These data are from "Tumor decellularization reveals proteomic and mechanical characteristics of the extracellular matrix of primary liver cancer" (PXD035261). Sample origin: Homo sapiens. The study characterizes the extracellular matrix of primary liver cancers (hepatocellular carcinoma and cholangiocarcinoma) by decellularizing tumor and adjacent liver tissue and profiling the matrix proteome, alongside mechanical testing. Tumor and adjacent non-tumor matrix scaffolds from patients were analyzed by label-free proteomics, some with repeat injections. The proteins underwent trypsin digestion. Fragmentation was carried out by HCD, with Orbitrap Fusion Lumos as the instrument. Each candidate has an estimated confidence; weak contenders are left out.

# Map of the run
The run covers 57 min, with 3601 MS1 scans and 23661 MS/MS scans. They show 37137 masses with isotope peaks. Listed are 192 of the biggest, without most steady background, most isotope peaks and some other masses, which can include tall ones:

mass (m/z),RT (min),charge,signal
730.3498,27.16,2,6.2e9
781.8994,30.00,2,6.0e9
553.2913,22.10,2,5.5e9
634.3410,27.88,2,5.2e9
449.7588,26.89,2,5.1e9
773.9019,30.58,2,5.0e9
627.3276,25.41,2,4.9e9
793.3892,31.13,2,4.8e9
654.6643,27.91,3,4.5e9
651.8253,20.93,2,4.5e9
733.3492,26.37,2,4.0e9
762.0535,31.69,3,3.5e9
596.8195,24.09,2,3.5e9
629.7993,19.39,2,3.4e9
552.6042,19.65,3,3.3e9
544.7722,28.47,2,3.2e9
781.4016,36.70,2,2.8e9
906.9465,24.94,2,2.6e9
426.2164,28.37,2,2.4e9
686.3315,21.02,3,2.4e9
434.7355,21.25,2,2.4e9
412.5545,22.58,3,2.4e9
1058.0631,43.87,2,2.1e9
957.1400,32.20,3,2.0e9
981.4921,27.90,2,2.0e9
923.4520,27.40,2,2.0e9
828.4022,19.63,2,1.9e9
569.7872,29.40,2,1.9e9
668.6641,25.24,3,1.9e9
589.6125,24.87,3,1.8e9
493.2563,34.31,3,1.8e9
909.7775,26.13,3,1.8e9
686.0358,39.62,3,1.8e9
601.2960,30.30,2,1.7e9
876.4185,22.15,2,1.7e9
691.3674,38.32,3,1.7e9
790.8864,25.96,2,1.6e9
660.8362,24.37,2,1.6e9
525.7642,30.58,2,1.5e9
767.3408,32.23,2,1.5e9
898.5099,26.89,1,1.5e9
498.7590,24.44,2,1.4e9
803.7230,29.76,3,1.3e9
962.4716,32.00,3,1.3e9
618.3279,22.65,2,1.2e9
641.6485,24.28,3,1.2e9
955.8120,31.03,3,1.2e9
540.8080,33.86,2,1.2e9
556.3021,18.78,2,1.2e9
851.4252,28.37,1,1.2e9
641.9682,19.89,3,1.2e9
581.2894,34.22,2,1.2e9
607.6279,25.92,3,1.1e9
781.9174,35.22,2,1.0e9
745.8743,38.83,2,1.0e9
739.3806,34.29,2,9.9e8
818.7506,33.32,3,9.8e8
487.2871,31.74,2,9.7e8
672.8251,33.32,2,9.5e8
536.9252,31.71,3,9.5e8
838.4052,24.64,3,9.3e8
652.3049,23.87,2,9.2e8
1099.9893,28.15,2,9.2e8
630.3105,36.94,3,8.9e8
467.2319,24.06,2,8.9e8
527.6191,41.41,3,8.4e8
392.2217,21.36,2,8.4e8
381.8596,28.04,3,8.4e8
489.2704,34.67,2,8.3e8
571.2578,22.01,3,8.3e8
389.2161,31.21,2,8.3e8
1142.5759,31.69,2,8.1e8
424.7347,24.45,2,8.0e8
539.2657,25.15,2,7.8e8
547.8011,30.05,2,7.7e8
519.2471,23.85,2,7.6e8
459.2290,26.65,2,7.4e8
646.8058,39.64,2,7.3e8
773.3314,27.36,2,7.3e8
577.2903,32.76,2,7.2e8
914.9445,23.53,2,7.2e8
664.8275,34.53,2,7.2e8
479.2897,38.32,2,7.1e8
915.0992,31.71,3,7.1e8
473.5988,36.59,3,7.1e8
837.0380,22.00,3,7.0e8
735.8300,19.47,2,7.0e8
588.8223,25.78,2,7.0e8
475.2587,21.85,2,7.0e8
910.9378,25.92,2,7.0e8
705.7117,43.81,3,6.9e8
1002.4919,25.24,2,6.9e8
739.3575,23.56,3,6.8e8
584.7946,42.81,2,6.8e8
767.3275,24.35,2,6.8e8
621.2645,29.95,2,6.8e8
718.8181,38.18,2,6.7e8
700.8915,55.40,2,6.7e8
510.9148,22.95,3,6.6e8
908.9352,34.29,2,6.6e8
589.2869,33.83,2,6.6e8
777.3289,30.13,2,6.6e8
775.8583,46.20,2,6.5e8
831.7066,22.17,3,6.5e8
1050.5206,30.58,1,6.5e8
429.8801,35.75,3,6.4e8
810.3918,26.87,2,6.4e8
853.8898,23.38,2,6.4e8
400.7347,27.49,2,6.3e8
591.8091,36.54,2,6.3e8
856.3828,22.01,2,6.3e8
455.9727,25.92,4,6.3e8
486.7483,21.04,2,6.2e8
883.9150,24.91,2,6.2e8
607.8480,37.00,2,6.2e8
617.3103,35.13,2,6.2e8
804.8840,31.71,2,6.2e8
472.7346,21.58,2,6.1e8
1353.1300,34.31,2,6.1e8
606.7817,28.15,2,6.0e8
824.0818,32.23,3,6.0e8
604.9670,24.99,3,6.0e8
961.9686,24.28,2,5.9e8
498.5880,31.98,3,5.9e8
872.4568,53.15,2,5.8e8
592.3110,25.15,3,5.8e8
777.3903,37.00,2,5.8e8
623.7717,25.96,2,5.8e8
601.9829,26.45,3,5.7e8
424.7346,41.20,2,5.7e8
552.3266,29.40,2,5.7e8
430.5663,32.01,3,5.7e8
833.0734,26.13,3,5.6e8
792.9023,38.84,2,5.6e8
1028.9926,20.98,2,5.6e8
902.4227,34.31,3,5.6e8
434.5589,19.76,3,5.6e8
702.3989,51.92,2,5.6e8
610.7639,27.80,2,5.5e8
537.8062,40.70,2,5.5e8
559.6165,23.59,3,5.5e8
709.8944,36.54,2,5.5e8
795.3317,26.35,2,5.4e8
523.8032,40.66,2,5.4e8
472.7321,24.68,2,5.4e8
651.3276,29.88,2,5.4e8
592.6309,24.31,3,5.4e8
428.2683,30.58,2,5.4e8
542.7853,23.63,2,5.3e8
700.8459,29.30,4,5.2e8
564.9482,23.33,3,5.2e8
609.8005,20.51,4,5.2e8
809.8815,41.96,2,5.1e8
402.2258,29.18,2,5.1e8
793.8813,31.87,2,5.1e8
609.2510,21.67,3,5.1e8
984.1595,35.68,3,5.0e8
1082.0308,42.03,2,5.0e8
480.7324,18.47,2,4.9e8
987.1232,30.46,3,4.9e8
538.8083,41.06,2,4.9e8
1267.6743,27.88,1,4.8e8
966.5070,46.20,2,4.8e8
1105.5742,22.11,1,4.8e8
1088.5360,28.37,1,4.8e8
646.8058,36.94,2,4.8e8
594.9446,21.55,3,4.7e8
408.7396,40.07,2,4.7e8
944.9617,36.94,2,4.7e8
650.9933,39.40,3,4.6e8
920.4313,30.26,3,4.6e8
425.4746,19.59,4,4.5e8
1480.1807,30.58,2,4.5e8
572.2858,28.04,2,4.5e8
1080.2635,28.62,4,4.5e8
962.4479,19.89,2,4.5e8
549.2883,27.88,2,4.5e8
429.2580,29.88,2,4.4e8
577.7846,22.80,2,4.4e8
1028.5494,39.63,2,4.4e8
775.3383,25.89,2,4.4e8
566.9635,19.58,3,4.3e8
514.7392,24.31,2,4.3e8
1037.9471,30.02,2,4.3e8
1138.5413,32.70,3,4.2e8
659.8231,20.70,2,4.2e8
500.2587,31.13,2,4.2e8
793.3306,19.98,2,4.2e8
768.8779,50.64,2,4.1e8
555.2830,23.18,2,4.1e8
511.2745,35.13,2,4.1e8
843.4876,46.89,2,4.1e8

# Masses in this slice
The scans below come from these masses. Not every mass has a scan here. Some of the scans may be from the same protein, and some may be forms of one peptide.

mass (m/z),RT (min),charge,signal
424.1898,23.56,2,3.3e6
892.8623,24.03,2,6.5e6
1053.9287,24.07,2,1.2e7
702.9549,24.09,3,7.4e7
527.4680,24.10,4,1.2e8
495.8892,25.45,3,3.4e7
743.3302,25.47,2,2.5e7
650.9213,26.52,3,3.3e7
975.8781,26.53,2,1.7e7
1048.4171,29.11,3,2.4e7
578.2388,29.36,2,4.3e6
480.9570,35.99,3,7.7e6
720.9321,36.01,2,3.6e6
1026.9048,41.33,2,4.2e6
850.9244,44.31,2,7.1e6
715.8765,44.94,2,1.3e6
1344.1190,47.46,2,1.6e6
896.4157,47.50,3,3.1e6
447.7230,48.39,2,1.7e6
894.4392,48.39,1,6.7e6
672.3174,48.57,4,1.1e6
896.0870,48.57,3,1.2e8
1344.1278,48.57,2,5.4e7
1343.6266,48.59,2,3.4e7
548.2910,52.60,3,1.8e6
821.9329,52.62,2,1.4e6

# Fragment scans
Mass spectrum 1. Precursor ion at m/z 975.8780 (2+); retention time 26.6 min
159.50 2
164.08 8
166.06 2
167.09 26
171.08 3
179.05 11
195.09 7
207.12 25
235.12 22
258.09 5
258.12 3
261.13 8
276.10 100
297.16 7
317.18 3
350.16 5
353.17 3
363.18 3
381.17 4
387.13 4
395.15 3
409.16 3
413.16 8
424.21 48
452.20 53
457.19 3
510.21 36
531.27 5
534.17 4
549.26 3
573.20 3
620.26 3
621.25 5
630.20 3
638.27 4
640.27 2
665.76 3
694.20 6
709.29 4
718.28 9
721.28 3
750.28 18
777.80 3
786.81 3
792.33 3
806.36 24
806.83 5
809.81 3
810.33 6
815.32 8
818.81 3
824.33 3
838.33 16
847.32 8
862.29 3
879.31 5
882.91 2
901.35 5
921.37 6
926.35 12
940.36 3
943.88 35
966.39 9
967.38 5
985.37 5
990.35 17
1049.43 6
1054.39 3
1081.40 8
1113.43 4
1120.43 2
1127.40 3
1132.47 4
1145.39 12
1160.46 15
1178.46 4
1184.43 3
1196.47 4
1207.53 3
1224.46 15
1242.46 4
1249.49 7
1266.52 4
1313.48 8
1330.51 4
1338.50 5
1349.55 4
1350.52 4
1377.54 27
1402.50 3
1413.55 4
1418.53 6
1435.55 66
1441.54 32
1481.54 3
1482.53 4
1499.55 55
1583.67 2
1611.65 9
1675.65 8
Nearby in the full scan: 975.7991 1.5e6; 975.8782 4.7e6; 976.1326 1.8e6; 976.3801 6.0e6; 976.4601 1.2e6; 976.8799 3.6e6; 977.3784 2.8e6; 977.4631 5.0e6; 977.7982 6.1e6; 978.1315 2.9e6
Proposed peptides:
  AWGHPC(cam)EM(ox)C(cam)PAQPHPC(cam) 99%
From: Fibrillin-1 (FBN1, P35555)
Fragment matches: 179.05 -> y1, 276.10 -> y2, 413.16 -> y3, 510.21 -> y4, 638.27 -> y5, 806.36 -> y7, 966.39 -> y8, 1113.43 -> y9, 1402.50 -> y11, 1499.55 -> y12, 750.28 -> y12^2, 818.81 -> y13^2, 847.32 -> y14^2, 940.36 -> y15^2, 258.12 -> b2, 452.20 -> b4, 549.26 -> b5, 709.29 -> b6, 838.33 -> b7, 985.37 -> b8, 1145.39 -> b9, 573.20 -> b9^2, 1313.48 -> b11, 1441.54 -> b12, 721.28 -> b12^2, 1675.65 -> b14, 258.09 -> y2-H2O, 395.15 -> y3-H2O, 621.25 -> y5-NH3, 1049.43 -> y9-CH4SO, 1338.50 -> y11-CH4SO, 1435.55 -> y12-CH4SO, 1481.54 -> y12-H2O, 1482.53 -> y12-NH3, 718.28 -> y12-CH4SO^2, 786.81 -> y13-CH4SO^2, 809.81 -> y13-H2O^2, 815.32 -> y14-CH4SO^2, 921.37 -> b8-CH4SO, 1081.40 -> b9-CH4SO, 1249.49 -> b11-CH4SO, 1377.54 -> b12-CH4SO, 1611.65 -> b14-CH4SO, 424.21 -> a4, 1413.55 -> a12, 943.88 -> p-CH4SO^2, 167.09 -> internal GH-CO, 195.09 -> internal GH, 207.12 -> internal HP-CO, 235.12 -> internal HP, 297.16 -> internal PAQ, 363.18 -> internal QPH, 381.17 -> internal WGH, 387.13 -> internal PC(cam)E, 457.19 -> internal C(cam)PAQ, 531.27 -> internal PAQPH, 534.17 -> internal PC(cam)EM(ox), 694.20 -> internal PC(cam)EM(ox)C(cam)

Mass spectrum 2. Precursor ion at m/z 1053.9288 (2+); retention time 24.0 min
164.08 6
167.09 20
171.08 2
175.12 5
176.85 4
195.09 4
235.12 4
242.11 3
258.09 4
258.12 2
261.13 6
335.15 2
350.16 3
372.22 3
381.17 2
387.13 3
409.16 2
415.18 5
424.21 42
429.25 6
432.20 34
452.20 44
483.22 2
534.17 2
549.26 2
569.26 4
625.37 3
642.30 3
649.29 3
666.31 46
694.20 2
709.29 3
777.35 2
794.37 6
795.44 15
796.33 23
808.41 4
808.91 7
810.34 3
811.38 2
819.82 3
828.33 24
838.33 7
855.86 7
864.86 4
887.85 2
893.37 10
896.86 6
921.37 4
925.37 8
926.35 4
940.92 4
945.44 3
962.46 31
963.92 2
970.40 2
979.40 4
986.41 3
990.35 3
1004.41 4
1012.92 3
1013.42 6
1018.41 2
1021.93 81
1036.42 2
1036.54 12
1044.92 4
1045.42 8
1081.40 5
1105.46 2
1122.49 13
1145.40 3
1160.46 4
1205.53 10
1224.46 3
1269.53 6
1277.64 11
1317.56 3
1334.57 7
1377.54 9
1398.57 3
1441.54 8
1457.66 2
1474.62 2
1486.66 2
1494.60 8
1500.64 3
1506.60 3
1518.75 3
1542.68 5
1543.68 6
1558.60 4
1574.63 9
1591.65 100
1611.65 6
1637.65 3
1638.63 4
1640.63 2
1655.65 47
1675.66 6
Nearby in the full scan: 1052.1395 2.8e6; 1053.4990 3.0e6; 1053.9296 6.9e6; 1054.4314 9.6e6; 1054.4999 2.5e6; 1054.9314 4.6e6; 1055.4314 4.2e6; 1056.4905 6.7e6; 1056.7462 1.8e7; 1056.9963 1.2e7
Against scan 1, the neutral mass is about 156.10 Da heavier. The peaks in common include that scan's b2, b4, b5, b6, b7, b9, b12 and b14. Shifted by that mass: that scan's y1 to 335.15 (y2 here), y2 to 432.20 (y3 here), y3 to 569.26 (y4 here), y4 to 666.31 (y5 here), y5 to 794.37 (y6 here).
Proposed peptides:
  AWGHPC(cam)EM(ox)C(cam)PAQPHPC(cam)R 99%
From: Fibrillin-1 (FBN1, P35555)
Fragment matches: 175.12 -> y1, 335.15 -> y2, 432.20 -> y3, 569.26 -> y4, 666.31 -> y5, 794.37 -> y6, 962.46 -> y8, 1122.49 -> y9, 1269.53 -> y10, 1398.57 -> y11, 1558.60 -> y12, 1655.65 -> y13, 828.33 -> y13^2, 896.86 -> y14^2, 925.37 -> y15^2, 1018.41 -> y16^2, 258.12 -> b2, 452.20 -> b4, 549.26 -> b5, 709.29 -> b6, 838.33 -> b7, 1145.40 -> b9, 1441.54 -> b12, 1675.66 -> b14, 415.18 -> y3-NH3, 649.29 -> y5-NH3, 777.35 -> y6-NH3, 945.44 -> y8-NH3, 1105.46 -> y9-NH3, 1205.53 -> y10-CH4SO, 1334.57 -> y11-CH4SO, 1494.60 -> y12-CH4SO, 1591.65 -> y13-CH4SO, 1637.65 -> y13-H2O, 1638.63 -> y13-NH3, 796.33 -> y13-CH4SO^2, 819.82 -> y13-NH3^2, 864.86 -> y14-CH4SO^2, 887.85 -> y14-H2O^2, 893.37 -> y15-CH4SO^2, 986.41 -> y16-CH4SO^2, 921.37 -> b8-CH4SO, 1081.40 -> b9-CH4SO, 1377.54 -> b12-CH4SO, 1611.65 -> b14-CH4SO, 424.21 -> a4, 810.34 -> a7, 1021.93 -> p-CH4SO^2, 1044.92 -> p-H2O^2, 1045.42 -> p-NH3^2, 167.09 -> internal GH-CO, 195.09 -> internal GH, 235.12 -> internal HP, 258.09 -> internal PC(cam), 381.17 -> internal WGH, 387.13 -> internal PC(cam)E, 534.17 -> internal PC(cam)EM(ox), 694.20 -> internal PC(cam)EM(ox)C(cam)

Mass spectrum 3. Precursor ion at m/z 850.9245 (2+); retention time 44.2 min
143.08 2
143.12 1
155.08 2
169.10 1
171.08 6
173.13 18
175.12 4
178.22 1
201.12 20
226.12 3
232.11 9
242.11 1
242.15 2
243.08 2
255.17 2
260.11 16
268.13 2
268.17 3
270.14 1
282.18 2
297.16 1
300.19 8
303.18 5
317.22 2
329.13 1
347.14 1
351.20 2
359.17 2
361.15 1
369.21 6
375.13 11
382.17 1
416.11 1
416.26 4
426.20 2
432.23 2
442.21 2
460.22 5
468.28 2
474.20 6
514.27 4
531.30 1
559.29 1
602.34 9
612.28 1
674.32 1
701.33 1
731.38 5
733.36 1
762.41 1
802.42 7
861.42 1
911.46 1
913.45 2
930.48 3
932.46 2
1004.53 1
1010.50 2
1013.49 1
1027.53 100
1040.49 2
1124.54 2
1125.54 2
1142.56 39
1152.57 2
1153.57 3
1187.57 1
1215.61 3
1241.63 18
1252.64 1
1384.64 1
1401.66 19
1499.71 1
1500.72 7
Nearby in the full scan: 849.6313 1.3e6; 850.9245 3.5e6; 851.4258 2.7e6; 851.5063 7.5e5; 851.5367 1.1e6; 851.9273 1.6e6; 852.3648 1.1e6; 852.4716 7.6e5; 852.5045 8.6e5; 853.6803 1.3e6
Proposed peptides:
  SIVC(cam)VDPQAEWIQR 99%
From: C-X-C motif chemokine 13 (CXCL13, O43927)
Fragment matches: 175.12 -> y1, 303.18 -> y2, 416.26 -> y3, 602.34 -> y4, 731.38 -> y5, 802.42 -> y6, 930.48 -> y7, 1027.53 -> y8, 514.27 -> y8^2, 1142.56 -> y9, 1241.63 -> y10, 1401.66 -> y11, 701.33 -> y11^2, 1500.72 -> y12, 201.12 -> b2, 300.19 -> b3, 460.22 -> b4, 559.29 -> b5, 674.32 -> b6, 913.45 -> y7-NH3, 1010.50 -> y8-NH3, 1124.54 -> y9-H2O, 1125.54 -> y9-NH3, 1384.64 -> y11-NH3, 282.18 -> b3-H2O, 442.21 -> b4-H2O, 173.13 -> a2, 432.23 -> a4, 531.30 -> a5, 226.12 -> internal PQ, 232.11 -> internal VC(cam)-CO, 242.15 -> internal IQ, 260.11 -> internal VC(cam), 297.16 -> internal PQA, 359.17 -> internal VC(cam)V, 375.13 -> internal C(cam)VD, 426.20 -> internal PQAE, 474.20 -> internal VC(cam)VD, 612.28 -> internal PQAEW

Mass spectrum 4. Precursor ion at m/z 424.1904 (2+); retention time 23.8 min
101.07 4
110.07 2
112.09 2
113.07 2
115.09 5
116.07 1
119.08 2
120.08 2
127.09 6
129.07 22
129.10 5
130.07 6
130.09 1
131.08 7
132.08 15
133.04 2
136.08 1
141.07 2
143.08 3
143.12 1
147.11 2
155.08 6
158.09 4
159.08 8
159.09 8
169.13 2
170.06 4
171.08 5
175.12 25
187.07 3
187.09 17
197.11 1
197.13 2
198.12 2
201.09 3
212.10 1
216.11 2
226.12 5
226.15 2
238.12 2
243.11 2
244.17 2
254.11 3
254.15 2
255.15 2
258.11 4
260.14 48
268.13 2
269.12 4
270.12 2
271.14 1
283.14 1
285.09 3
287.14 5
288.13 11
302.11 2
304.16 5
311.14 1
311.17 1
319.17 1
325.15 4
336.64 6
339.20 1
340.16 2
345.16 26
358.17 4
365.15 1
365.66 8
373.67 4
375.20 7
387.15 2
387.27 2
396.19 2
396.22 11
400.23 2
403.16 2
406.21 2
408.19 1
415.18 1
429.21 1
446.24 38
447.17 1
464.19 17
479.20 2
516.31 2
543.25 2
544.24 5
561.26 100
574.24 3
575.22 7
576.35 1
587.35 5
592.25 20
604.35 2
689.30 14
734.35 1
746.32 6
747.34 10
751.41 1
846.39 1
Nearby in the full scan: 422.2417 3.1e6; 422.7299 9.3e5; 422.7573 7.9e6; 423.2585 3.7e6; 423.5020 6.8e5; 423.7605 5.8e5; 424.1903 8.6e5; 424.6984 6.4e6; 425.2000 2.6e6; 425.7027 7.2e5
Proposed peptides:
  TGPQC(cam)ER 99%
From: Fibrillin-1 (FBN1, P35555) (or a close relative)
Fragment matches: 175.12 -> y1, 304.16 -> y2, 464.19 -> y3, 592.25 -> y4, 689.30 -> y5, 345.16 -> y5^2, 746.32 -> y6, 373.67 -> y6^2, 159.08 -> b2, 158.09 -> y1-NH3, 287.14 -> y2-NH3, 447.17 -> y3-NH3, 574.24 -> y4-H2O, 575.22 -> y4-NH3, 336.64 -> y5-NH3^2, 365.15 -> y6-NH3^2, 141.07 -> b2-H2O, 238.12 -> b3-H2O, 131.08 -> a2, 415.18 -> p-H2O^2, 283.14 -> internal GPQ, 101.07 -> imm(Q), 112.09 -> imm(R-NH3), 133.04 -> imm(C(cam))

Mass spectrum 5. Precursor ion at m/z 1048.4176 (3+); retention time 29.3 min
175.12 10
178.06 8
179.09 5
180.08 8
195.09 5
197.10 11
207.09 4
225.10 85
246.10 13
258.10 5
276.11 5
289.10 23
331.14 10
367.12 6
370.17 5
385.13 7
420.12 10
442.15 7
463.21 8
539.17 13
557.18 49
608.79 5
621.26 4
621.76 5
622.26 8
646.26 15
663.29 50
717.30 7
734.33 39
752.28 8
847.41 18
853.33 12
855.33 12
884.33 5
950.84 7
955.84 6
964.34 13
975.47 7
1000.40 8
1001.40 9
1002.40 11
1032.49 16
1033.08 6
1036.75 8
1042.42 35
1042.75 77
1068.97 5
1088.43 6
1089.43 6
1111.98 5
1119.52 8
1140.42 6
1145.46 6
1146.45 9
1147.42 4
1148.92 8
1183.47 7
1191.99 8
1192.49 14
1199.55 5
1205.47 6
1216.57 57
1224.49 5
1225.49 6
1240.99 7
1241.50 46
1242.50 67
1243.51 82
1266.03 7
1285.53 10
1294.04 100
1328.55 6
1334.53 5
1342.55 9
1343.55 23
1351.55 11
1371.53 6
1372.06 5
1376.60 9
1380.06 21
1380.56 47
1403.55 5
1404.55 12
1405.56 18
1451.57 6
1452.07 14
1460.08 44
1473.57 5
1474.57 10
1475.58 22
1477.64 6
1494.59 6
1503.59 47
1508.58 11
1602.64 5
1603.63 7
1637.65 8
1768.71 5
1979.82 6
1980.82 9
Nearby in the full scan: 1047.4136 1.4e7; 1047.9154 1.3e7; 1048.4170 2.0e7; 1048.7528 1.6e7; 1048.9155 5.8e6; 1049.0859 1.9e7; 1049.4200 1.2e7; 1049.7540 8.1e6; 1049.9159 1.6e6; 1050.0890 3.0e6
Proposed peptides:
  HSC(cam)GDGFC(cam)SRPNMC(cam)TC(cam)PSGQIAPSC(cam)GSR 99%
From: Fibrillin-1 (FBN1, P35555)
Fragment matches: 175.12 -> y1, 663.29 -> y6, 734.33 -> y7, 847.41 -> y8, 975.47 -> y9, 1032.49 -> y10, 1119.52 -> y11, 1216.57 -> y12, 608.79 -> y12^2, 1376.60 -> y13, 1477.64 -> y14, 1768.71 -> y16, 1979.82 -> y18, 1111.98 -> y20^2, 1191.99 -> y21^2, 1294.04 -> y23^2, 1351.55 -> y24^2, 1380.06 -> y25^2, 1460.08 -> y26^2, 1503.59 -> y27^2, 225.10 -> b2, 385.13 -> b3, 442.15 -> b4, 557.18 -> b5, 884.33 -> b15^2, 964.34 -> b16^2, 1148.92 -> b20^2, 1205.47 -> b21^2, 1240.99 -> b22^2, 646.26 -> y6-NH3, 717.30 -> y7-NH3, 1199.55 -> y12-NH3, 1285.53 -> y23-NH3^2, 1342.55 -> y24-H2O^2, 1451.57 -> y26-NH3^2, 1494.59 -> y27-H2O^2, 207.09 -> b2-H2O, 367.12 -> b3-H2O, 539.17 -> b5-H2O, 955.84 -> b16-NH3^2, 197.10 -> a2, 1042.42 -> p-H2O^3, 1042.75 -> p-NH3^3, 370.17 -> internal PSGQ, 420.12 -> internal SC(cam)GD, 1192.49 -> y21^2+i, 1380.56 -> y25^2+i, 1452.07 -> y26-NH3^2+i, 1980.82 -> y18+i

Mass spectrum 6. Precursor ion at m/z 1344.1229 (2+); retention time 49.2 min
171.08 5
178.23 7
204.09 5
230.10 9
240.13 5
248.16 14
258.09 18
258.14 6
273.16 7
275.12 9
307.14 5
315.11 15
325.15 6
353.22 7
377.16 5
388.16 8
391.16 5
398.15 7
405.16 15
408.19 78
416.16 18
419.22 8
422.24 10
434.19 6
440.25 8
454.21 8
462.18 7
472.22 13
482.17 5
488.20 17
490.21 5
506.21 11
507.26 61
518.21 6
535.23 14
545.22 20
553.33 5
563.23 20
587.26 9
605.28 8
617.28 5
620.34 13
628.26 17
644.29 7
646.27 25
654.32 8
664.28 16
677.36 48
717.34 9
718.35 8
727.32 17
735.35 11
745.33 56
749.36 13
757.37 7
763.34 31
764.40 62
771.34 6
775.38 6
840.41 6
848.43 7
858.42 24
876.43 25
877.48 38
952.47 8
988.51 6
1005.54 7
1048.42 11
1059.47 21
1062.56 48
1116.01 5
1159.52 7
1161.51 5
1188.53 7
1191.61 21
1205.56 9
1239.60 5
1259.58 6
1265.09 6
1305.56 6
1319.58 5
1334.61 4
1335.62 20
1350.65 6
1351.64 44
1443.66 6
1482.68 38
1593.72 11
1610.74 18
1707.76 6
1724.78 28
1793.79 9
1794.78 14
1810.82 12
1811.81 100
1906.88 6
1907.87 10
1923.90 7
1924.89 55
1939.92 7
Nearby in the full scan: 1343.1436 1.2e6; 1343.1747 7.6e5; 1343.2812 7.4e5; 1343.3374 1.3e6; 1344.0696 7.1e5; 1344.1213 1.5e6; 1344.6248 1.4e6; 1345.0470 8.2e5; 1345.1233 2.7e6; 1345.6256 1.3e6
Proposed peptides:
  TGPC(cam)FTVISNQMC(cam)Q(deam)GQLSGIVC(cam)TK 99%
From: Fibrillin-1 (FBN1, P35555)
Fragment matches: 248.16 -> y2, 408.19 -> y3, 507.26 -> y4, 620.34 -> y5, 677.36 -> y6, 764.40 -> y7, 877.48 -> y8, 1005.54 -> y9, 1062.56 -> y10, 1191.61 -> y11, 1351.64 -> y12, 1482.68 -> y13, 1610.74 -> y14, 1724.78 -> y15, 1811.81 -> y16, 1924.89 -> y17, 1265.09 -> y22^2, 416.16 -> b4, 563.23 -> b5, 664.28 -> b6, 763.34 -> b7, 876.43 -> b8, 1205.56 -> b11, 391.16 -> y3-NH3, 988.51 -> y9-NH3, 1334.61 -> y12-NH3, 1593.72 -> y14-NH3, 1707.76 -> y15-NH3, 1793.79 -> y16-H2O, 1794.78 -> y16-NH3, 1906.88 -> y17-H2O, 1907.87 -> y17-NH3, 398.15 -> b4-H2O, 545.22 -> b5-H2O, 646.27 -> b6-H2O, 745.33 -> b7-H2O, 858.42 -> b8-H2O, 1188.53 -> b11-NH3, 1319.58 -> b12-NH3, 388.16 -> a4, 535.23 -> a5, 735.35 -> a7, 848.43 -> a8, 230.10 -> internal PC(cam)-CO, 240.13 -> internal LSG-H2O, 258.09 -> internal PC(cam), 258.14 -> internal LSG, 315.11 -> internal GPC(cam), 405.16 -> internal PC(cam)F, 462.18 -> internal GPC(cam)F, 506.21 -> internal PC(cam)FT, 605.28 -> internal PC(cam)FTV

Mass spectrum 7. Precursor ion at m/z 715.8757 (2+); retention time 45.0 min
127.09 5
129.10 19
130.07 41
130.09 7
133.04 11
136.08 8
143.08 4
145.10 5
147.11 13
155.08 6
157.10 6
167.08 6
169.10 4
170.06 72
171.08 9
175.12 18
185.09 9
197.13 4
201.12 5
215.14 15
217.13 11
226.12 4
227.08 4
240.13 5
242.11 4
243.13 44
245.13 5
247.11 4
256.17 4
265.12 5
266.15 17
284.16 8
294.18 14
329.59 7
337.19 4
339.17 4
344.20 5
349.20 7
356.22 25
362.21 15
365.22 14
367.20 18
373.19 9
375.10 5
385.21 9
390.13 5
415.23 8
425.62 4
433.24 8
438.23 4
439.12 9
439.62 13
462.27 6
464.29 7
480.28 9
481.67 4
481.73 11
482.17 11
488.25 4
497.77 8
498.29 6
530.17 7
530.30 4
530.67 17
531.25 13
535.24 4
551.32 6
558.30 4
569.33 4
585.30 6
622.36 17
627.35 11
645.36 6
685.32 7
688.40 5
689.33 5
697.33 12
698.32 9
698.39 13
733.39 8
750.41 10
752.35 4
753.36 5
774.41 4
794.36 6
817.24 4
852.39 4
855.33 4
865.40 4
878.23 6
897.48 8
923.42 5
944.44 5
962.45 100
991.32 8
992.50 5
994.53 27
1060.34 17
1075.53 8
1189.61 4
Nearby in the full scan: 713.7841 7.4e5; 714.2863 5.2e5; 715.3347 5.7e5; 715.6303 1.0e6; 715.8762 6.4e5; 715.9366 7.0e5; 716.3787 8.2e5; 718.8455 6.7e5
Proposed peptides:
  LEIIPASQFC(cam)PR 80%
From: C-X-C motif chemokine 10 (CXCL10, P02778), if the peptide is right
Fragment matches: 175.12 -> y1, 794.36 -> y6, 865.40 -> y7, 962.45 -> y8, 481.73 -> y8^2, 1075.53 -> y9, 243.13 -> b2, 356.22 -> b3, 944.44 -> y8-H2O, 215.14 -> a2, 531.25 -> internal PASQF, 133.04 -> imm(C(cam))

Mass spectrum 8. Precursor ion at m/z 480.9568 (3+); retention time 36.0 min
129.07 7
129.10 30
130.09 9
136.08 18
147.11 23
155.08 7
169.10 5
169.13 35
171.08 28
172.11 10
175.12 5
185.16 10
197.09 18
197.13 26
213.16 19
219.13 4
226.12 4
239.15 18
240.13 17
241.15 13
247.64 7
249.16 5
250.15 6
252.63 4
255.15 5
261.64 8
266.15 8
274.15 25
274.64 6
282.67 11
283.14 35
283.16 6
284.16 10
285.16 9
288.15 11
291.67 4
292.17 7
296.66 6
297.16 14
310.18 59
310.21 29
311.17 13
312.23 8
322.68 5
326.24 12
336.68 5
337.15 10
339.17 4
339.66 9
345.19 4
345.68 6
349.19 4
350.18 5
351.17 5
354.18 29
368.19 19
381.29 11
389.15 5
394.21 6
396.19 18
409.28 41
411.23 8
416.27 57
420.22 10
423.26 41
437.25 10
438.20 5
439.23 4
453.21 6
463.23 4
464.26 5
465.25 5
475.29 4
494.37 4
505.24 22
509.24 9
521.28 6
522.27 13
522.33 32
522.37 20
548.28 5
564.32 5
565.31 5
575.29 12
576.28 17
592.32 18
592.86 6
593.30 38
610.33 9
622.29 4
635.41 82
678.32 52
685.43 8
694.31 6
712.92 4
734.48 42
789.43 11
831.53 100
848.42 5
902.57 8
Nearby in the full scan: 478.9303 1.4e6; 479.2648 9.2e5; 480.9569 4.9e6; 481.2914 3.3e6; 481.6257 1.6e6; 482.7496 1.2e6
Proposed peptides:
  QKPGQAPVLVIYK 99%
From: Immunoglobulin lambda variable 3-27 (IGLV3-27, P01718) (or a close relative)
Fragment matches: 147.11 -> y1, 310.18 -> y2, 423.26 -> y3, 522.33 -> y4, 635.41 -> y5, 734.48 -> y6, 831.53 -> y7, 416.27 -> y7^2, 902.57 -> y8, 592.86 -> y11^2, 411.23 -> b4, 610.33 -> b6, 129.10 -> y1-H2O, 130.09 -> y1-NH3, 292.17 -> y2-H2O, 239.15 -> b2-H2O, 240.13 -> b2-NH3, 169.10 -> b3-NH3^2, 394.21 -> b4-NH3, 521.28 -> b5-H2O, 522.27 -> b5-NH3, 261.64 -> b5-NH3^2, 592.32 -> b6-H2O, 593.30 -> b6-NH3, 296.66 -> b6-H2O^2, 297.16 -> b6-NH3^2, 345.19 -> b7-H2O^2, 345.68 -> b7-NH3^2, 789.43 -> b8-NH3, 155.08 -> internal PG, 169.13 -> internal PV-CO, 185.16 -> internal VL-CO, 197.13 -> internal PV, 213.16 -> internal VL, 283.14 -> internal PGQ, 310.21 -> internal PVL, 312.23 -> internal VLV, 326.24 -> internal LVI, 354.18 -> internal PGQA, 409.28 -> internal PVLV, 522.37 -> internal PVLVI, 685.43 -> internal PVLVIY, 136.08 -> imm(Y)

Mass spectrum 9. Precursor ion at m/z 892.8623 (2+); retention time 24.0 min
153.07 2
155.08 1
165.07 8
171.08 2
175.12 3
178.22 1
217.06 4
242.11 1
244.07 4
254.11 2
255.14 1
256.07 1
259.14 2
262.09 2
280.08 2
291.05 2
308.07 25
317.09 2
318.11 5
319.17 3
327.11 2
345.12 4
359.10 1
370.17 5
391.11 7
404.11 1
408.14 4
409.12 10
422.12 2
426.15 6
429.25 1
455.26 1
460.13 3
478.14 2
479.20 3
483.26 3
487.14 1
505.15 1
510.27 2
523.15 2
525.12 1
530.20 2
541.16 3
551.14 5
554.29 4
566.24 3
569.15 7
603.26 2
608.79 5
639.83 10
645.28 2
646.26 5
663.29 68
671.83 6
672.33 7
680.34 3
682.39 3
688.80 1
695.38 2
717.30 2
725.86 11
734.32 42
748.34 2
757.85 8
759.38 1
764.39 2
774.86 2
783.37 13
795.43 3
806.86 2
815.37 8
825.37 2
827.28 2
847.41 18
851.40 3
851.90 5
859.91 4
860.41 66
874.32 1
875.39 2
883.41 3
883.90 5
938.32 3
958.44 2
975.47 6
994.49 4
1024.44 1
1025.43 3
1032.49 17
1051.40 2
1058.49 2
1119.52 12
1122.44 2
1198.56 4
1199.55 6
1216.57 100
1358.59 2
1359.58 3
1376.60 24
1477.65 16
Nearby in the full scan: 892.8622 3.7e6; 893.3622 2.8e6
Against scan 5, this peptide measures about 1358.52 Da lighter. The peaks in common include that scan's y8, y9, y10, y11, y12, y12^2, y13 and y14.
Proposed peptides:
  M(ox)C(cam)TC(cam)PSGQIAPSC(cam)GSR 99%
From: Fibrillin-1 (FBN1, P35555)
Fragment matches: 175.12 -> y1, 319.17 -> y3, 479.20 -> y4, 566.24 -> y5, 663.29 -> y6, 734.32 -> y7, 847.41 -> y8, 975.47 -> y9, 1032.49 -> y10, 1119.52 -> y11, 1216.57 -> y12, 608.79 -> y12^2, 1376.60 -> y13, 688.80 -> y13^2, 1477.65 -> y14, 308.07 -> b2, 409.12 -> b3, 569.15 -> b4, 938.32 -> b8, 1051.40 -> b9, 1122.44 -> b10, 645.28 -> y6-H2O, 646.26 -> y6-NH3, 717.30 -> y7-NH3, 958.44 -> y9-NH3, 1198.56 -> y12-H2O, 1199.55 -> y12-NH3, 1358.59 -> y13-H2O, 1359.58 -> y13-NH3, 244.07 -> b2-CH4SO, 345.12 -> b3-CH4SO, 391.11 -> b3-H2O, 505.15 -> b4-CH4SO, 551.14 -> b4-H2O, 874.32 -> b8-CH4SO, 280.08 -> a2, 541.16 -> a4, 242.11 -> internal PSG, 262.09 -> internal C(cam)T, 370.17 -> internal PSGQ, 404.11 -> internal C(cam)TC(cam)-H2O, 422.12 -> internal C(cam)TC(cam), 483.26 -> internal PSGQI, 554.29 -> internal PSGQIA

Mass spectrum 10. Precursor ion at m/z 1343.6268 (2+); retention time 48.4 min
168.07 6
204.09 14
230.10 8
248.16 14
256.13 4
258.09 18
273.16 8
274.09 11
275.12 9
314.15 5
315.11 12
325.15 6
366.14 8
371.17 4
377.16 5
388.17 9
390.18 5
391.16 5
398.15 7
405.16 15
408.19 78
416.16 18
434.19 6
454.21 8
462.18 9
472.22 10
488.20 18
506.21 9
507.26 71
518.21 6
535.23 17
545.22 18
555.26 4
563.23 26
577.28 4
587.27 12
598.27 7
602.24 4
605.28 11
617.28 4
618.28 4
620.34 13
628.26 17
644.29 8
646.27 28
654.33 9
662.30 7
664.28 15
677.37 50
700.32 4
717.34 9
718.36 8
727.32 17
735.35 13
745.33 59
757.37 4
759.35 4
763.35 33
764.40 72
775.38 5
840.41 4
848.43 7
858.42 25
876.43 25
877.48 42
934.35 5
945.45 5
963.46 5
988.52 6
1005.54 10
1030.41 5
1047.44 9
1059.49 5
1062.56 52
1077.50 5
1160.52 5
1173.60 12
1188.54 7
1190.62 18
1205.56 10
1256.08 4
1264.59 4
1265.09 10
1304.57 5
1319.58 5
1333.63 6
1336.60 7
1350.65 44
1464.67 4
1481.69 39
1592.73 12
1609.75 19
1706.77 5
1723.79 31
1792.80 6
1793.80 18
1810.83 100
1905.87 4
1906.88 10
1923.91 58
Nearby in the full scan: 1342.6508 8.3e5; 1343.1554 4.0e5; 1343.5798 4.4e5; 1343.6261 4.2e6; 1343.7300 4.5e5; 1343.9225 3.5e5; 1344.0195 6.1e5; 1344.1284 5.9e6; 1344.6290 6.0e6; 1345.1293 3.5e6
Relative to scan 6, this peptide measures about 0.99 Da lighter. The peaks in common include that scan's y3, y4, y5, y6, y7, y8, y9 and y10. Moved by the same mass: that scan's y11 to 1190.62, y12 to 1350.65, y13 to 1481.69, y14 to 1609.75, y15 to 1723.79.
Proposed peptides:
  TGPC(cam)FTVISNQMC(cam)QGQLSGIVC(cam)TK 99%
From: Fibrillin-1 (FBN1, P35555)
Fragment matches: 248.16 -> y2, 408.19 -> y3, 507.26 -> y4, 620.34 -> y5, 677.37 -> y6, 764.40 -> y7, 877.48 -> y8, 1005.54 -> y9, 1062.56 -> y10, 1190.62 -> y11, 1350.65 -> y12, 1481.69 -> y13, 1609.75 -> y14, 1723.79 -> y15, 1810.83 -> y16, 1923.91 -> y17, 1264.59 -> y22^2, 256.13 -> b3, 416.16 -> b4, 563.23 -> b5, 664.28 -> b6, 763.35 -> b7, 876.43 -> b8, 963.46 -> b9, 1077.50 -> b10, 1205.56 -> b11, 1336.60 -> b12, 390.18 -> y3-H2O, 391.16 -> y3-NH3, 988.52 -> y9-NH3, 1173.60 -> y11-NH3, 1333.63 -> y12-NH3, 1464.67 -> y13-NH3, 1592.73 -> y14-NH3, 1706.77 -> y15-NH3, 1792.80 -> y16-H2O, 1793.80 -> y16-NH3, 1906.88 -> y17-NH3, 1256.08 -> y22-NH3^2, 398.15 -> b4-H2O, 545.22 -> b5-H2O, 646.27 -> b6-H2O, 745.33 -> b7-H2O, 858.42 -> b8-H2O, 945.45 -> b9-H2O, 1059.49 -> b10-H2O, 1188.54 -> b11-NH3, 1319.58 -> b12-NH3, 388.17 -> a4, 535.23 -> a5, 735.35 -> a7, 848.43 -> a8, 230.10 -> internal PC(cam)-CO, 258.09 -> internal PC(cam), 315.11 -> internal GPC(cam), 405.16 -> internal PC(cam)F, 462.18 -> internal GPC(cam)F, 506.21 -> internal PC(cam)FT, 605.28 -> internal PC(cam)FTV, 718.36 -> internal PC(cam)FTVI, 1265.09 -> y22^2+i

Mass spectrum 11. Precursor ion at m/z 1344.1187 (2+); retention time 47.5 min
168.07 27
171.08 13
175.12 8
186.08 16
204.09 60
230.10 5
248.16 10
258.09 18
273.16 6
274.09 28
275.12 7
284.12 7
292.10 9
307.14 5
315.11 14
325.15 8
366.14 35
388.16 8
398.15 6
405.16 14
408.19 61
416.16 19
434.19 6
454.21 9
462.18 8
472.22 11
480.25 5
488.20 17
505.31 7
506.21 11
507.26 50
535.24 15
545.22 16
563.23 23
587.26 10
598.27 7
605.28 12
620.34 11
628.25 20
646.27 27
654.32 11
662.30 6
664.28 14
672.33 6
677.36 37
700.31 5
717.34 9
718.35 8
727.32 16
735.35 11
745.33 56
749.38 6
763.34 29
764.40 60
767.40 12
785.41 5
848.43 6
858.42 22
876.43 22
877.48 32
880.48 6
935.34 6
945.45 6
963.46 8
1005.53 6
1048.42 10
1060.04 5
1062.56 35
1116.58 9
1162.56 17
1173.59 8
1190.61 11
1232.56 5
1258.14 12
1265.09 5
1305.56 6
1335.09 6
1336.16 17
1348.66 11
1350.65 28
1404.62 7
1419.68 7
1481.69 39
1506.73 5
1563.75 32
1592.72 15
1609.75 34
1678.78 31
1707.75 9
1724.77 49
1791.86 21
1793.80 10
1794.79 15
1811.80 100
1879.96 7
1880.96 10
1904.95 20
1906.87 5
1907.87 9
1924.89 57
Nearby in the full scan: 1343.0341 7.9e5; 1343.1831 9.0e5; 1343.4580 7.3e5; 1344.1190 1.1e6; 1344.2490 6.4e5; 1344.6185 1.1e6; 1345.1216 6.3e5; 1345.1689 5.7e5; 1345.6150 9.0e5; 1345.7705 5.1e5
The same precursor as scan 6, but 2 min earlier. A modification may sit on another residue here, which would move the fragments between the two sites. The peaks in common include scan 6's y7, y8, y9, y10, y15, y16, y17 and y22^2.
Proposed peptides:
  TGPC(cam)FTVISN(deam)QMC(cam)QGQLSGIVC(cam)TK 95%
From: Fibrillin-1 (FBN1, P35555)
Fragment matches: 248.16 -> y2, 408.19 -> y3, 507.26 -> y4, 620.34 -> y5, 677.36 -> y6, 764.40 -> y7, 877.48 -> y8, 1005.53 -> y9, 1062.56 -> y10, 1190.61 -> y11, 1350.65 -> y12, 1481.69 -> y13, 1609.75 -> y14, 1724.77 -> y15, 1811.80 -> y16, 1924.89 -> y17, 1265.09 -> y22^2, 416.16 -> b4, 563.23 -> b5, 664.28 -> b6, 763.34 -> b7, 876.43 -> b8, 963.46 -> b9, 1173.59 -> y11-NH3, 1592.72 -> y14-NH3, 1707.75 -> y15-NH3, 1793.80 -> y16-H2O, 1794.79 -> y16-NH3, 1906.87 -> y17-H2O, 1907.87 -> y17-NH3, 398.15 -> b4-H2O, 545.22 -> b5-H2O, 646.27 -> b6-H2O, 745.33 -> b7-H2O, 858.42 -> b8-H2O, 945.45 -> b9-H2O, 388.16 -> a4, 535.24 -> a5, 735.35 -> a7, 848.43 -> a8, 230.10 -> internal PC(cam)-CO, 258.09 -> internal PC(cam), 315.11 -> internal GPC(cam), 405.16 -> internal PC(cam)F, 462.18 -> internal GPC(cam)F, 506.21 -> internal PC(cam)FT, 605.28 -> internal PC(cam)FTV

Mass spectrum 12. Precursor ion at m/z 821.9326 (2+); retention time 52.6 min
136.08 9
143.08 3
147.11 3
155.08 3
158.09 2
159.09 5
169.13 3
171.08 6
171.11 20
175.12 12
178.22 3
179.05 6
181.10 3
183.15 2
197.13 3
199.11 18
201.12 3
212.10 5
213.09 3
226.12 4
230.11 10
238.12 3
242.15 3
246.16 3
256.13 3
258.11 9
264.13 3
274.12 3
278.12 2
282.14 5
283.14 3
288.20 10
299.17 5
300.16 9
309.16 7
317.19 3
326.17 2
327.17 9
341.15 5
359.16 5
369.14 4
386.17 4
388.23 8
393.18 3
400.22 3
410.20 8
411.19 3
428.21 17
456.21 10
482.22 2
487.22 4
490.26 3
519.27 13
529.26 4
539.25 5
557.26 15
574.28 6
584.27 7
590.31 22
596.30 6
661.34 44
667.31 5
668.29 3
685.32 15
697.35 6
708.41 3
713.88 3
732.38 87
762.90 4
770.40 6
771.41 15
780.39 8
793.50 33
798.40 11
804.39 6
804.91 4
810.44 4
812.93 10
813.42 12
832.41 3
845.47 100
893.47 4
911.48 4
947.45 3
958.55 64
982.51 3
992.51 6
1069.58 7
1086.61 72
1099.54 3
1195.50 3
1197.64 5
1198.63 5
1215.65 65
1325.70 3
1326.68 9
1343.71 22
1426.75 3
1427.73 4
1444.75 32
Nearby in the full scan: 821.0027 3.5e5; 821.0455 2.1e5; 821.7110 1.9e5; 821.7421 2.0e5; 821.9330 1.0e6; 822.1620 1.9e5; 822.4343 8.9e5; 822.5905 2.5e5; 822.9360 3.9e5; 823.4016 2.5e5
Proposed peptides:
  TPTQEQLLAAAMAAAR 99%
From: Adipocyte enhancer-binding protein 1 (AEBP1, Q8IUX7)
Fragment matches: 175.12 -> y1, 246.16 -> y2, 317.19 -> y3, 388.23 -> y4, 519.27 -> y5, 590.31 -> y6, 661.34 -> y7, 732.38 -> y8, 845.47 -> y9, 958.55 -> y10, 1086.61 -> y11, 1215.65 -> y12, 1343.71 -> y13, 1444.75 -> y14, 771.41 -> y15^2, 199.11 -> b2, 300.16 -> b3, 428.21 -> b4, 557.26 -> b5, 685.32 -> b6, 798.40 -> b7, 911.48 -> b8, 982.51 -> b9, 158.09 -> y1-NH3, 1069.58 -> y11-NH3, 1197.64 -> y12-H2O, 1198.63 -> y12-NH3, 1325.70 -> y13-H2O, 1426.75 -> y14-H2O, 1427.73 -> y14-NH3, 713.88 -> y14-H2O^2, 762.90 -> y15-NH3^2, 181.10 -> b2-H2O, 282.14 -> b3-H2O, 410.20 -> b4-H2O, 411.19 -> b4-NH3, 539.25 -> b5-H2O, 667.31 -> b6-H2O, 668.29 -> b6-NH3, 780.39 -> b7-H2O, 893.47 -> b8-H2O, 171.11 -> a2, 400.22 -> a4, 529.26 -> a5, 770.40 -> a7, 812.93 -> p-H2O^2, 813.42 -> p-NH3^2, 143.08 -> internal AA, 212.10 -> internal TQ-H2O, 230.11 -> internal TQ, 242.15 -> internal QL, 258.11 -> internal QE, 274.12 -> internal AAM, 309.16 -> internal PTQ-H2O, 327.17 -> internal PTQ, 341.15 -> internal TQE-H2O, 359.16 -> internal TQE, 386.17 -> internal QEQ, 456.21 -> internal PTQE, 487.22 -> internal TQEQ, 584.27 -> internal PTQEQ, 697.35 -> internal PTQEQL

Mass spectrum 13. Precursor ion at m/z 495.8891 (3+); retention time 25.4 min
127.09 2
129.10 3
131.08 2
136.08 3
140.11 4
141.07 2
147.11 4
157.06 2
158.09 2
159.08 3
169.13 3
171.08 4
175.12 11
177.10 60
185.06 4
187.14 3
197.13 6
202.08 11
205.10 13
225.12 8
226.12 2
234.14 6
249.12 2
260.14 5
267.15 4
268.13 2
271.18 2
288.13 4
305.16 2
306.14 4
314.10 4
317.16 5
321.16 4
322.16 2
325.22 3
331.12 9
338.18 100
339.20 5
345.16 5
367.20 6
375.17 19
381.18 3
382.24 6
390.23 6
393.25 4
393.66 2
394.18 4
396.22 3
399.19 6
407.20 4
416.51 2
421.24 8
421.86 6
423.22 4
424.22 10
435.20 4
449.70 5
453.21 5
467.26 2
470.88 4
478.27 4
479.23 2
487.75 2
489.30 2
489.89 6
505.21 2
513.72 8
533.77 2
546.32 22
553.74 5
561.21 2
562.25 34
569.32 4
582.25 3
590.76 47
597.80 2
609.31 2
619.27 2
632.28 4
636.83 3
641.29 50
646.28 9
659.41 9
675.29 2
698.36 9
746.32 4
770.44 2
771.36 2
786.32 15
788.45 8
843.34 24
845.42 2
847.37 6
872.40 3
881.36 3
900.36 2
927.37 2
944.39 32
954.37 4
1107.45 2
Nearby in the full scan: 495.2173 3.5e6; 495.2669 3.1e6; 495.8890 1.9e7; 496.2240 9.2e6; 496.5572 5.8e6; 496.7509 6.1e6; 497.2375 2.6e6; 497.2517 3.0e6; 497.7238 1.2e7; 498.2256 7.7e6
Proposed peptides:
  GFTGPQC(cam)ERDYR 99%
From: Fibrillin-1 (FBN1, P35555) (or a close relative)
Fragment matches: 175.12 -> y1, 338.18 -> y2, 453.21 -> y3, 609.31 -> y4, 305.16 -> y4^2, 449.70 -> y6^2, 513.72 -> y7^2, 562.25 -> y8^2, 590.76 -> y9^2, 394.18 -> y9^3, 641.29 -> y10^2, 205.10 -> b2, 306.14 -> b3, 158.09 -> y1-NH3, 321.16 -> y2-NH3, 435.20 -> y3-H2O, 881.36 -> y6-NH3, 505.21 -> y7-NH3^2, 553.74 -> y8-NH3^2, 582.25 -> y9-NH3^2, 632.28 -> y10-H2O^2, 288.13 -> b3-H2O, 345.16 -> b4-H2O, 177.10 -> a2, 489.89 -> p-H2O^3, 131.08 -> internal TG-CO, 141.07 -> internal TG-H2O, 159.08 -> internal TG, 226.12 -> internal PQ, 249.12 -> internal FT, 561.21 -> internal C(cam)ERD, 786.32 -> internal PQC(cam)ERD, 136.08 -> imm(Y)

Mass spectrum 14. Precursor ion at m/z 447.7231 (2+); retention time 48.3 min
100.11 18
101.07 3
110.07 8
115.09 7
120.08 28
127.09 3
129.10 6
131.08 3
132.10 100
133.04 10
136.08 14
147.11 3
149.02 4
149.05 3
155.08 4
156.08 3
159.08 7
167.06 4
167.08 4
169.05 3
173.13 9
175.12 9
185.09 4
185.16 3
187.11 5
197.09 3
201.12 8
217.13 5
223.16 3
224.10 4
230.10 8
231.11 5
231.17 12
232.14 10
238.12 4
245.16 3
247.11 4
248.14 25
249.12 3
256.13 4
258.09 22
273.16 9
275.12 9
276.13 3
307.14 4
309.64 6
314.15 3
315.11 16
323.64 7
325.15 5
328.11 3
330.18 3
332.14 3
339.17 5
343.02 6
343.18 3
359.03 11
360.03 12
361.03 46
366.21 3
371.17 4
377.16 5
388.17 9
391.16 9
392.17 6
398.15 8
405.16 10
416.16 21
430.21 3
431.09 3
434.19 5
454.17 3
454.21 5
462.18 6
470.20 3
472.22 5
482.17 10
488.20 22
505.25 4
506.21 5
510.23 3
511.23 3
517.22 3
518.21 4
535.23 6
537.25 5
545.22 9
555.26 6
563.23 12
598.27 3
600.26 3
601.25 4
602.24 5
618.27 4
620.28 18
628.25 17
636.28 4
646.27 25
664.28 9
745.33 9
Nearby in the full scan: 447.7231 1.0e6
Relative to scan 10, this peptide measures about 1791.81 Da lighter. The peaks in common include that scan's b3, b4, b5 and b6. Shifted by that mass: that scan's y17 to 132.10 (y1 here).
Proposed peptides:
  TGPC(cam)FTVI 98%
From: Fibrillin-1 (FBN1, P35555)
Fragment matches: 132.10 -> y1, 231.17 -> y2, 159.08 -> b2, 256.13 -> b3, 416.16 -> b4, 563.23 -> b5, 664.28 -> b6, 238.12 -> b3-H2O, 398.15 -> b4-H2O, 545.22 -> b5-H2O, 646.27 -> b6-H2O, 745.33 -> b7-H2O, 131.08 -> a2, 388.17 -> a4, 535.23 -> a5, 636.28 -> a6, 315.11 -> internal GPC(cam), 405.16 -> internal PC(cam)F, 462.18 -> internal GPC(cam)F, 506.21 -> internal PC(cam)FT, 120.08 -> imm(F), 133.04 -> imm(C(cam))

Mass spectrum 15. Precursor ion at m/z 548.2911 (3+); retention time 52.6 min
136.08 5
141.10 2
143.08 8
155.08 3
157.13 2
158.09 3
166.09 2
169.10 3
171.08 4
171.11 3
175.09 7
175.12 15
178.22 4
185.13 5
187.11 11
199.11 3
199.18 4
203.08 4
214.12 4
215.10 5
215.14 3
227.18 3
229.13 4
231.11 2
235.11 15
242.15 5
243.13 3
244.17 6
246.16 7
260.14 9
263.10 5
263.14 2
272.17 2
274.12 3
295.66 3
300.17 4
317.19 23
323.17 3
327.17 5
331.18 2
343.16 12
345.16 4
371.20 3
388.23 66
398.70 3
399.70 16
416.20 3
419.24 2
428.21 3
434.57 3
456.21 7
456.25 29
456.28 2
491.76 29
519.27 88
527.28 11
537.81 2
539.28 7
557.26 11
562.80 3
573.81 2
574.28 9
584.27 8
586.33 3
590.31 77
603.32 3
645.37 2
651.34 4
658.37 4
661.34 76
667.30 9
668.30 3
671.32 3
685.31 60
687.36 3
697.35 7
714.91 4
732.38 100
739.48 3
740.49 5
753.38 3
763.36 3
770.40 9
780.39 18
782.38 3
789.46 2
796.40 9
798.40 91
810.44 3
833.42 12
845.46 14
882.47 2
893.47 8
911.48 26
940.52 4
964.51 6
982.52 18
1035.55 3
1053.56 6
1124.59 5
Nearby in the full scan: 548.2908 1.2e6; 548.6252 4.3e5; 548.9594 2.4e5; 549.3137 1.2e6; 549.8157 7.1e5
Same neutral mass as scan 12, in a different charge state and at about the same time. Shared peaks include that scan's y2, y3, y4, y5, y6, y7, y8 and y9.
Proposed peptides:
  TPTQEQLLAAAMAAAR 98%
From: Adipocyte enhancer-binding protein 1 (AEBP1, Q8IUX7)
Fragment matches: 175.12 -> y1, 246.16 -> y2, 317.19 -> y3, 388.23 -> y4, 519.27 -> y5, 260.14 -> y5^2, 590.31 -> y6, 295.66 -> y6^2, 661.34 -> y7, 331.18 -> y7^2, 732.38 -> y8, 845.46 -> y9, 199.11 -> b2, 428.21 -> b4, 557.26 -> b5, 685.31 -> b6, 798.40 -> b7, 911.48 -> b8, 982.52 -> b9, 1053.56 -> b10, 1124.59 -> b11, 158.09 -> y1-NH3, 229.13 -> y2-NH3, 300.17 -> y3-NH3, 371.20 -> y4-NH3, 667.30 -> b6-H2O, 780.39 -> b7-H2O, 893.47 -> b8-H2O, 964.51 -> b9-H2O, 1035.55 -> b10-H2O, 171.11 -> a2, 770.40 -> a7, 143.08 -> internal AA, 157.13 -> internal LA-CO, 175.09 -> internal AM-CO, 185.13 -> internal LA, 199.18 -> internal LL-CO, 203.08 -> internal AM, 214.12 -> internal AAA, 227.18 -> internal LL, 242.15 -> internal QL, 274.12 -> internal AAM, 327.17 -> internal PTQ, 345.16 -> internal AAAM, 456.21 -> internal PTQE, 584.27 -> internal PTQEQ, 697.35 -> internal PTQEQL

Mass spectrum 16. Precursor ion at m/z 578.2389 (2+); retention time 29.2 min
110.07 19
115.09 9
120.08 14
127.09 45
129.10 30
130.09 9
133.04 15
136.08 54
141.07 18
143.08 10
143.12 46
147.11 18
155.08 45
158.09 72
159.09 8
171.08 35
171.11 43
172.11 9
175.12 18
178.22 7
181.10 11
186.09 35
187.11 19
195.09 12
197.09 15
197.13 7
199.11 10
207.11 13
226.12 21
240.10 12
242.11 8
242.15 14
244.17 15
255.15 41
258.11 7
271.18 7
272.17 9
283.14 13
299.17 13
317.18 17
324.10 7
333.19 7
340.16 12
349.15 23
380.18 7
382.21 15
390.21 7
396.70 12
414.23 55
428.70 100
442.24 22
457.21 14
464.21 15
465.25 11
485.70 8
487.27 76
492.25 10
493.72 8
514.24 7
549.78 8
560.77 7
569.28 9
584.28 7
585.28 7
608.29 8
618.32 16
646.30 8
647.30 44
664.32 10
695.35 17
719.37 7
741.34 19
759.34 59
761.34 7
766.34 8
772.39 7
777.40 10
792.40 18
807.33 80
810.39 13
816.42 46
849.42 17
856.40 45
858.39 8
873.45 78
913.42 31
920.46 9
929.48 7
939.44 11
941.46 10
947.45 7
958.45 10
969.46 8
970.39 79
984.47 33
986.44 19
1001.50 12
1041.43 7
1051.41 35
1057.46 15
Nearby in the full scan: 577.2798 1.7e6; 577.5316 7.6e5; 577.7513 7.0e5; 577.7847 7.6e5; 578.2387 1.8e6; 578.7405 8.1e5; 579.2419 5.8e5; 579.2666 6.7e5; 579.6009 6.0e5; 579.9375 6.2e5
Proposed peptides:
  NAYC(cam)C(cam)PGWK 99%
From: Fibrillin-1 (FBN1, P35555)
Fragment matches: 147.11 -> y1, 333.19 -> y2, 390.21 -> y3, 487.27 -> y4, 647.30 -> y5, 807.33 -> y6, 970.39 -> y7, 485.70 -> y7^2, 1041.43 -> y8, 186.09 -> b2, 349.15 -> b3, 129.10 -> y1-H2O, 130.09 -> y1-NH3, 158.09 -> a2, 133.04 -> imm(C(cam)), 136.08 -> imm(Y), 159.09 -> imm(W)

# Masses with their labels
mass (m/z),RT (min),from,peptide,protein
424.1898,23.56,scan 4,TGPQC(cam)ER,FBN1 (or a close relative)
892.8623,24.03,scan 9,M(ox)C(cam)TC(cam)PSGQIAPSC(cam)GSR,FBN1
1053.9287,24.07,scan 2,AWGHPC(cam)EM(ox)C(cam)PAQPHPC(cam)R,FBN1
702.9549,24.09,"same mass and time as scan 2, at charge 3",AWGHPC(cam)EM(ox)C(cam)PAQPHPC(cam)R,FBN1
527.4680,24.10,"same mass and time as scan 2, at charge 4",AWGHPC(cam)EM(ox)C(cam)PAQPHPC(cam)R,FBN1
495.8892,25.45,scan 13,GFTGPQC(cam)ERDYR,FBN1 (or a close relative)
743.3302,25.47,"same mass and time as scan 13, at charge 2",GFTGPQC(cam)ERDYR,FBN1 (or a close relative)
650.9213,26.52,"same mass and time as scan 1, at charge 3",AWGHPC(cam)EM(ox)C(cam)PAQPHPC(cam),FBN1
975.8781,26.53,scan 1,AWGHPC(cam)EM(ox)C(cam)PAQPHPC(cam),FBN1
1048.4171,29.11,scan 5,HSC(cam)GDGFC(cam)SRPNMC(cam)TC(cam)PSGQIAPSC(cam)GSR,FBN1
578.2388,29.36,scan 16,NAYC(cam)C(cam)PGWK,FBN1
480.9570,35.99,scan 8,QKPGQAPVLVIYK,IGLV3-27 (or a close relative)
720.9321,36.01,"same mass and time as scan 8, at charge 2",QKPGQAPVLVIYK,IGLV3-27 (or a close relative)
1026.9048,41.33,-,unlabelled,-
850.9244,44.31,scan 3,SIVC(cam)VDPQAEWIQR,CXCL13
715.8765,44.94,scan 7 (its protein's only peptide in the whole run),LEIIPASQFC(cam)PR (uncertain),"CXCL10, if the peptide is right (rests on one peptide)"
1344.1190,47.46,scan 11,TGPC(cam)FTVISN(deam)QMC(cam)QGQLSGIVC(cam)TK,FBN1
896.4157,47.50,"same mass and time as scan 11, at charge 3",TGPC(cam)FTVISN(deam)QMC(cam)QGQLSGIVC(cam)TK,FBN1
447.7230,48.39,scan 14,TGPC(cam)FTVI,FBN1
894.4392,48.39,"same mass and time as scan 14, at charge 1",TGPC(cam)FTVI,FBN1
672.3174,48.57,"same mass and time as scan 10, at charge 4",TGPC(cam)FTVISNQMC(cam)QGQLSGIVC(cam)TK,FBN1
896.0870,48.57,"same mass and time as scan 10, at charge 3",TGPC(cam)FTVISNQMC(cam)QGQLSGIVC(cam)TK,FBN1
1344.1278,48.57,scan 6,TGPC(cam)FTVISNQMC(cam)Q(deam)GQLSGIVC(cam)TK,FBN1
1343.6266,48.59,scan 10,TGPC(cam)FTVISNQMC(cam)QGQLSGIVC(cam)TK,FBN1
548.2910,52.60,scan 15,TPTQEQLLAAAMAAAR,AEBP1
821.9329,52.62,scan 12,TPTQEQLLAAAMAAAR,AEBP1

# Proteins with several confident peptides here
- Scans 1, 2, 4, 5, 6, 9, 10, 11, 13, 14 and 16: 9 peptides of Fibrillin-1 (FBN1, P35555). These scans cover residues 64-72, 87-114, 171-206 and 216-232 of its 2871 residues. 2 of the peptides could also come from a close relative.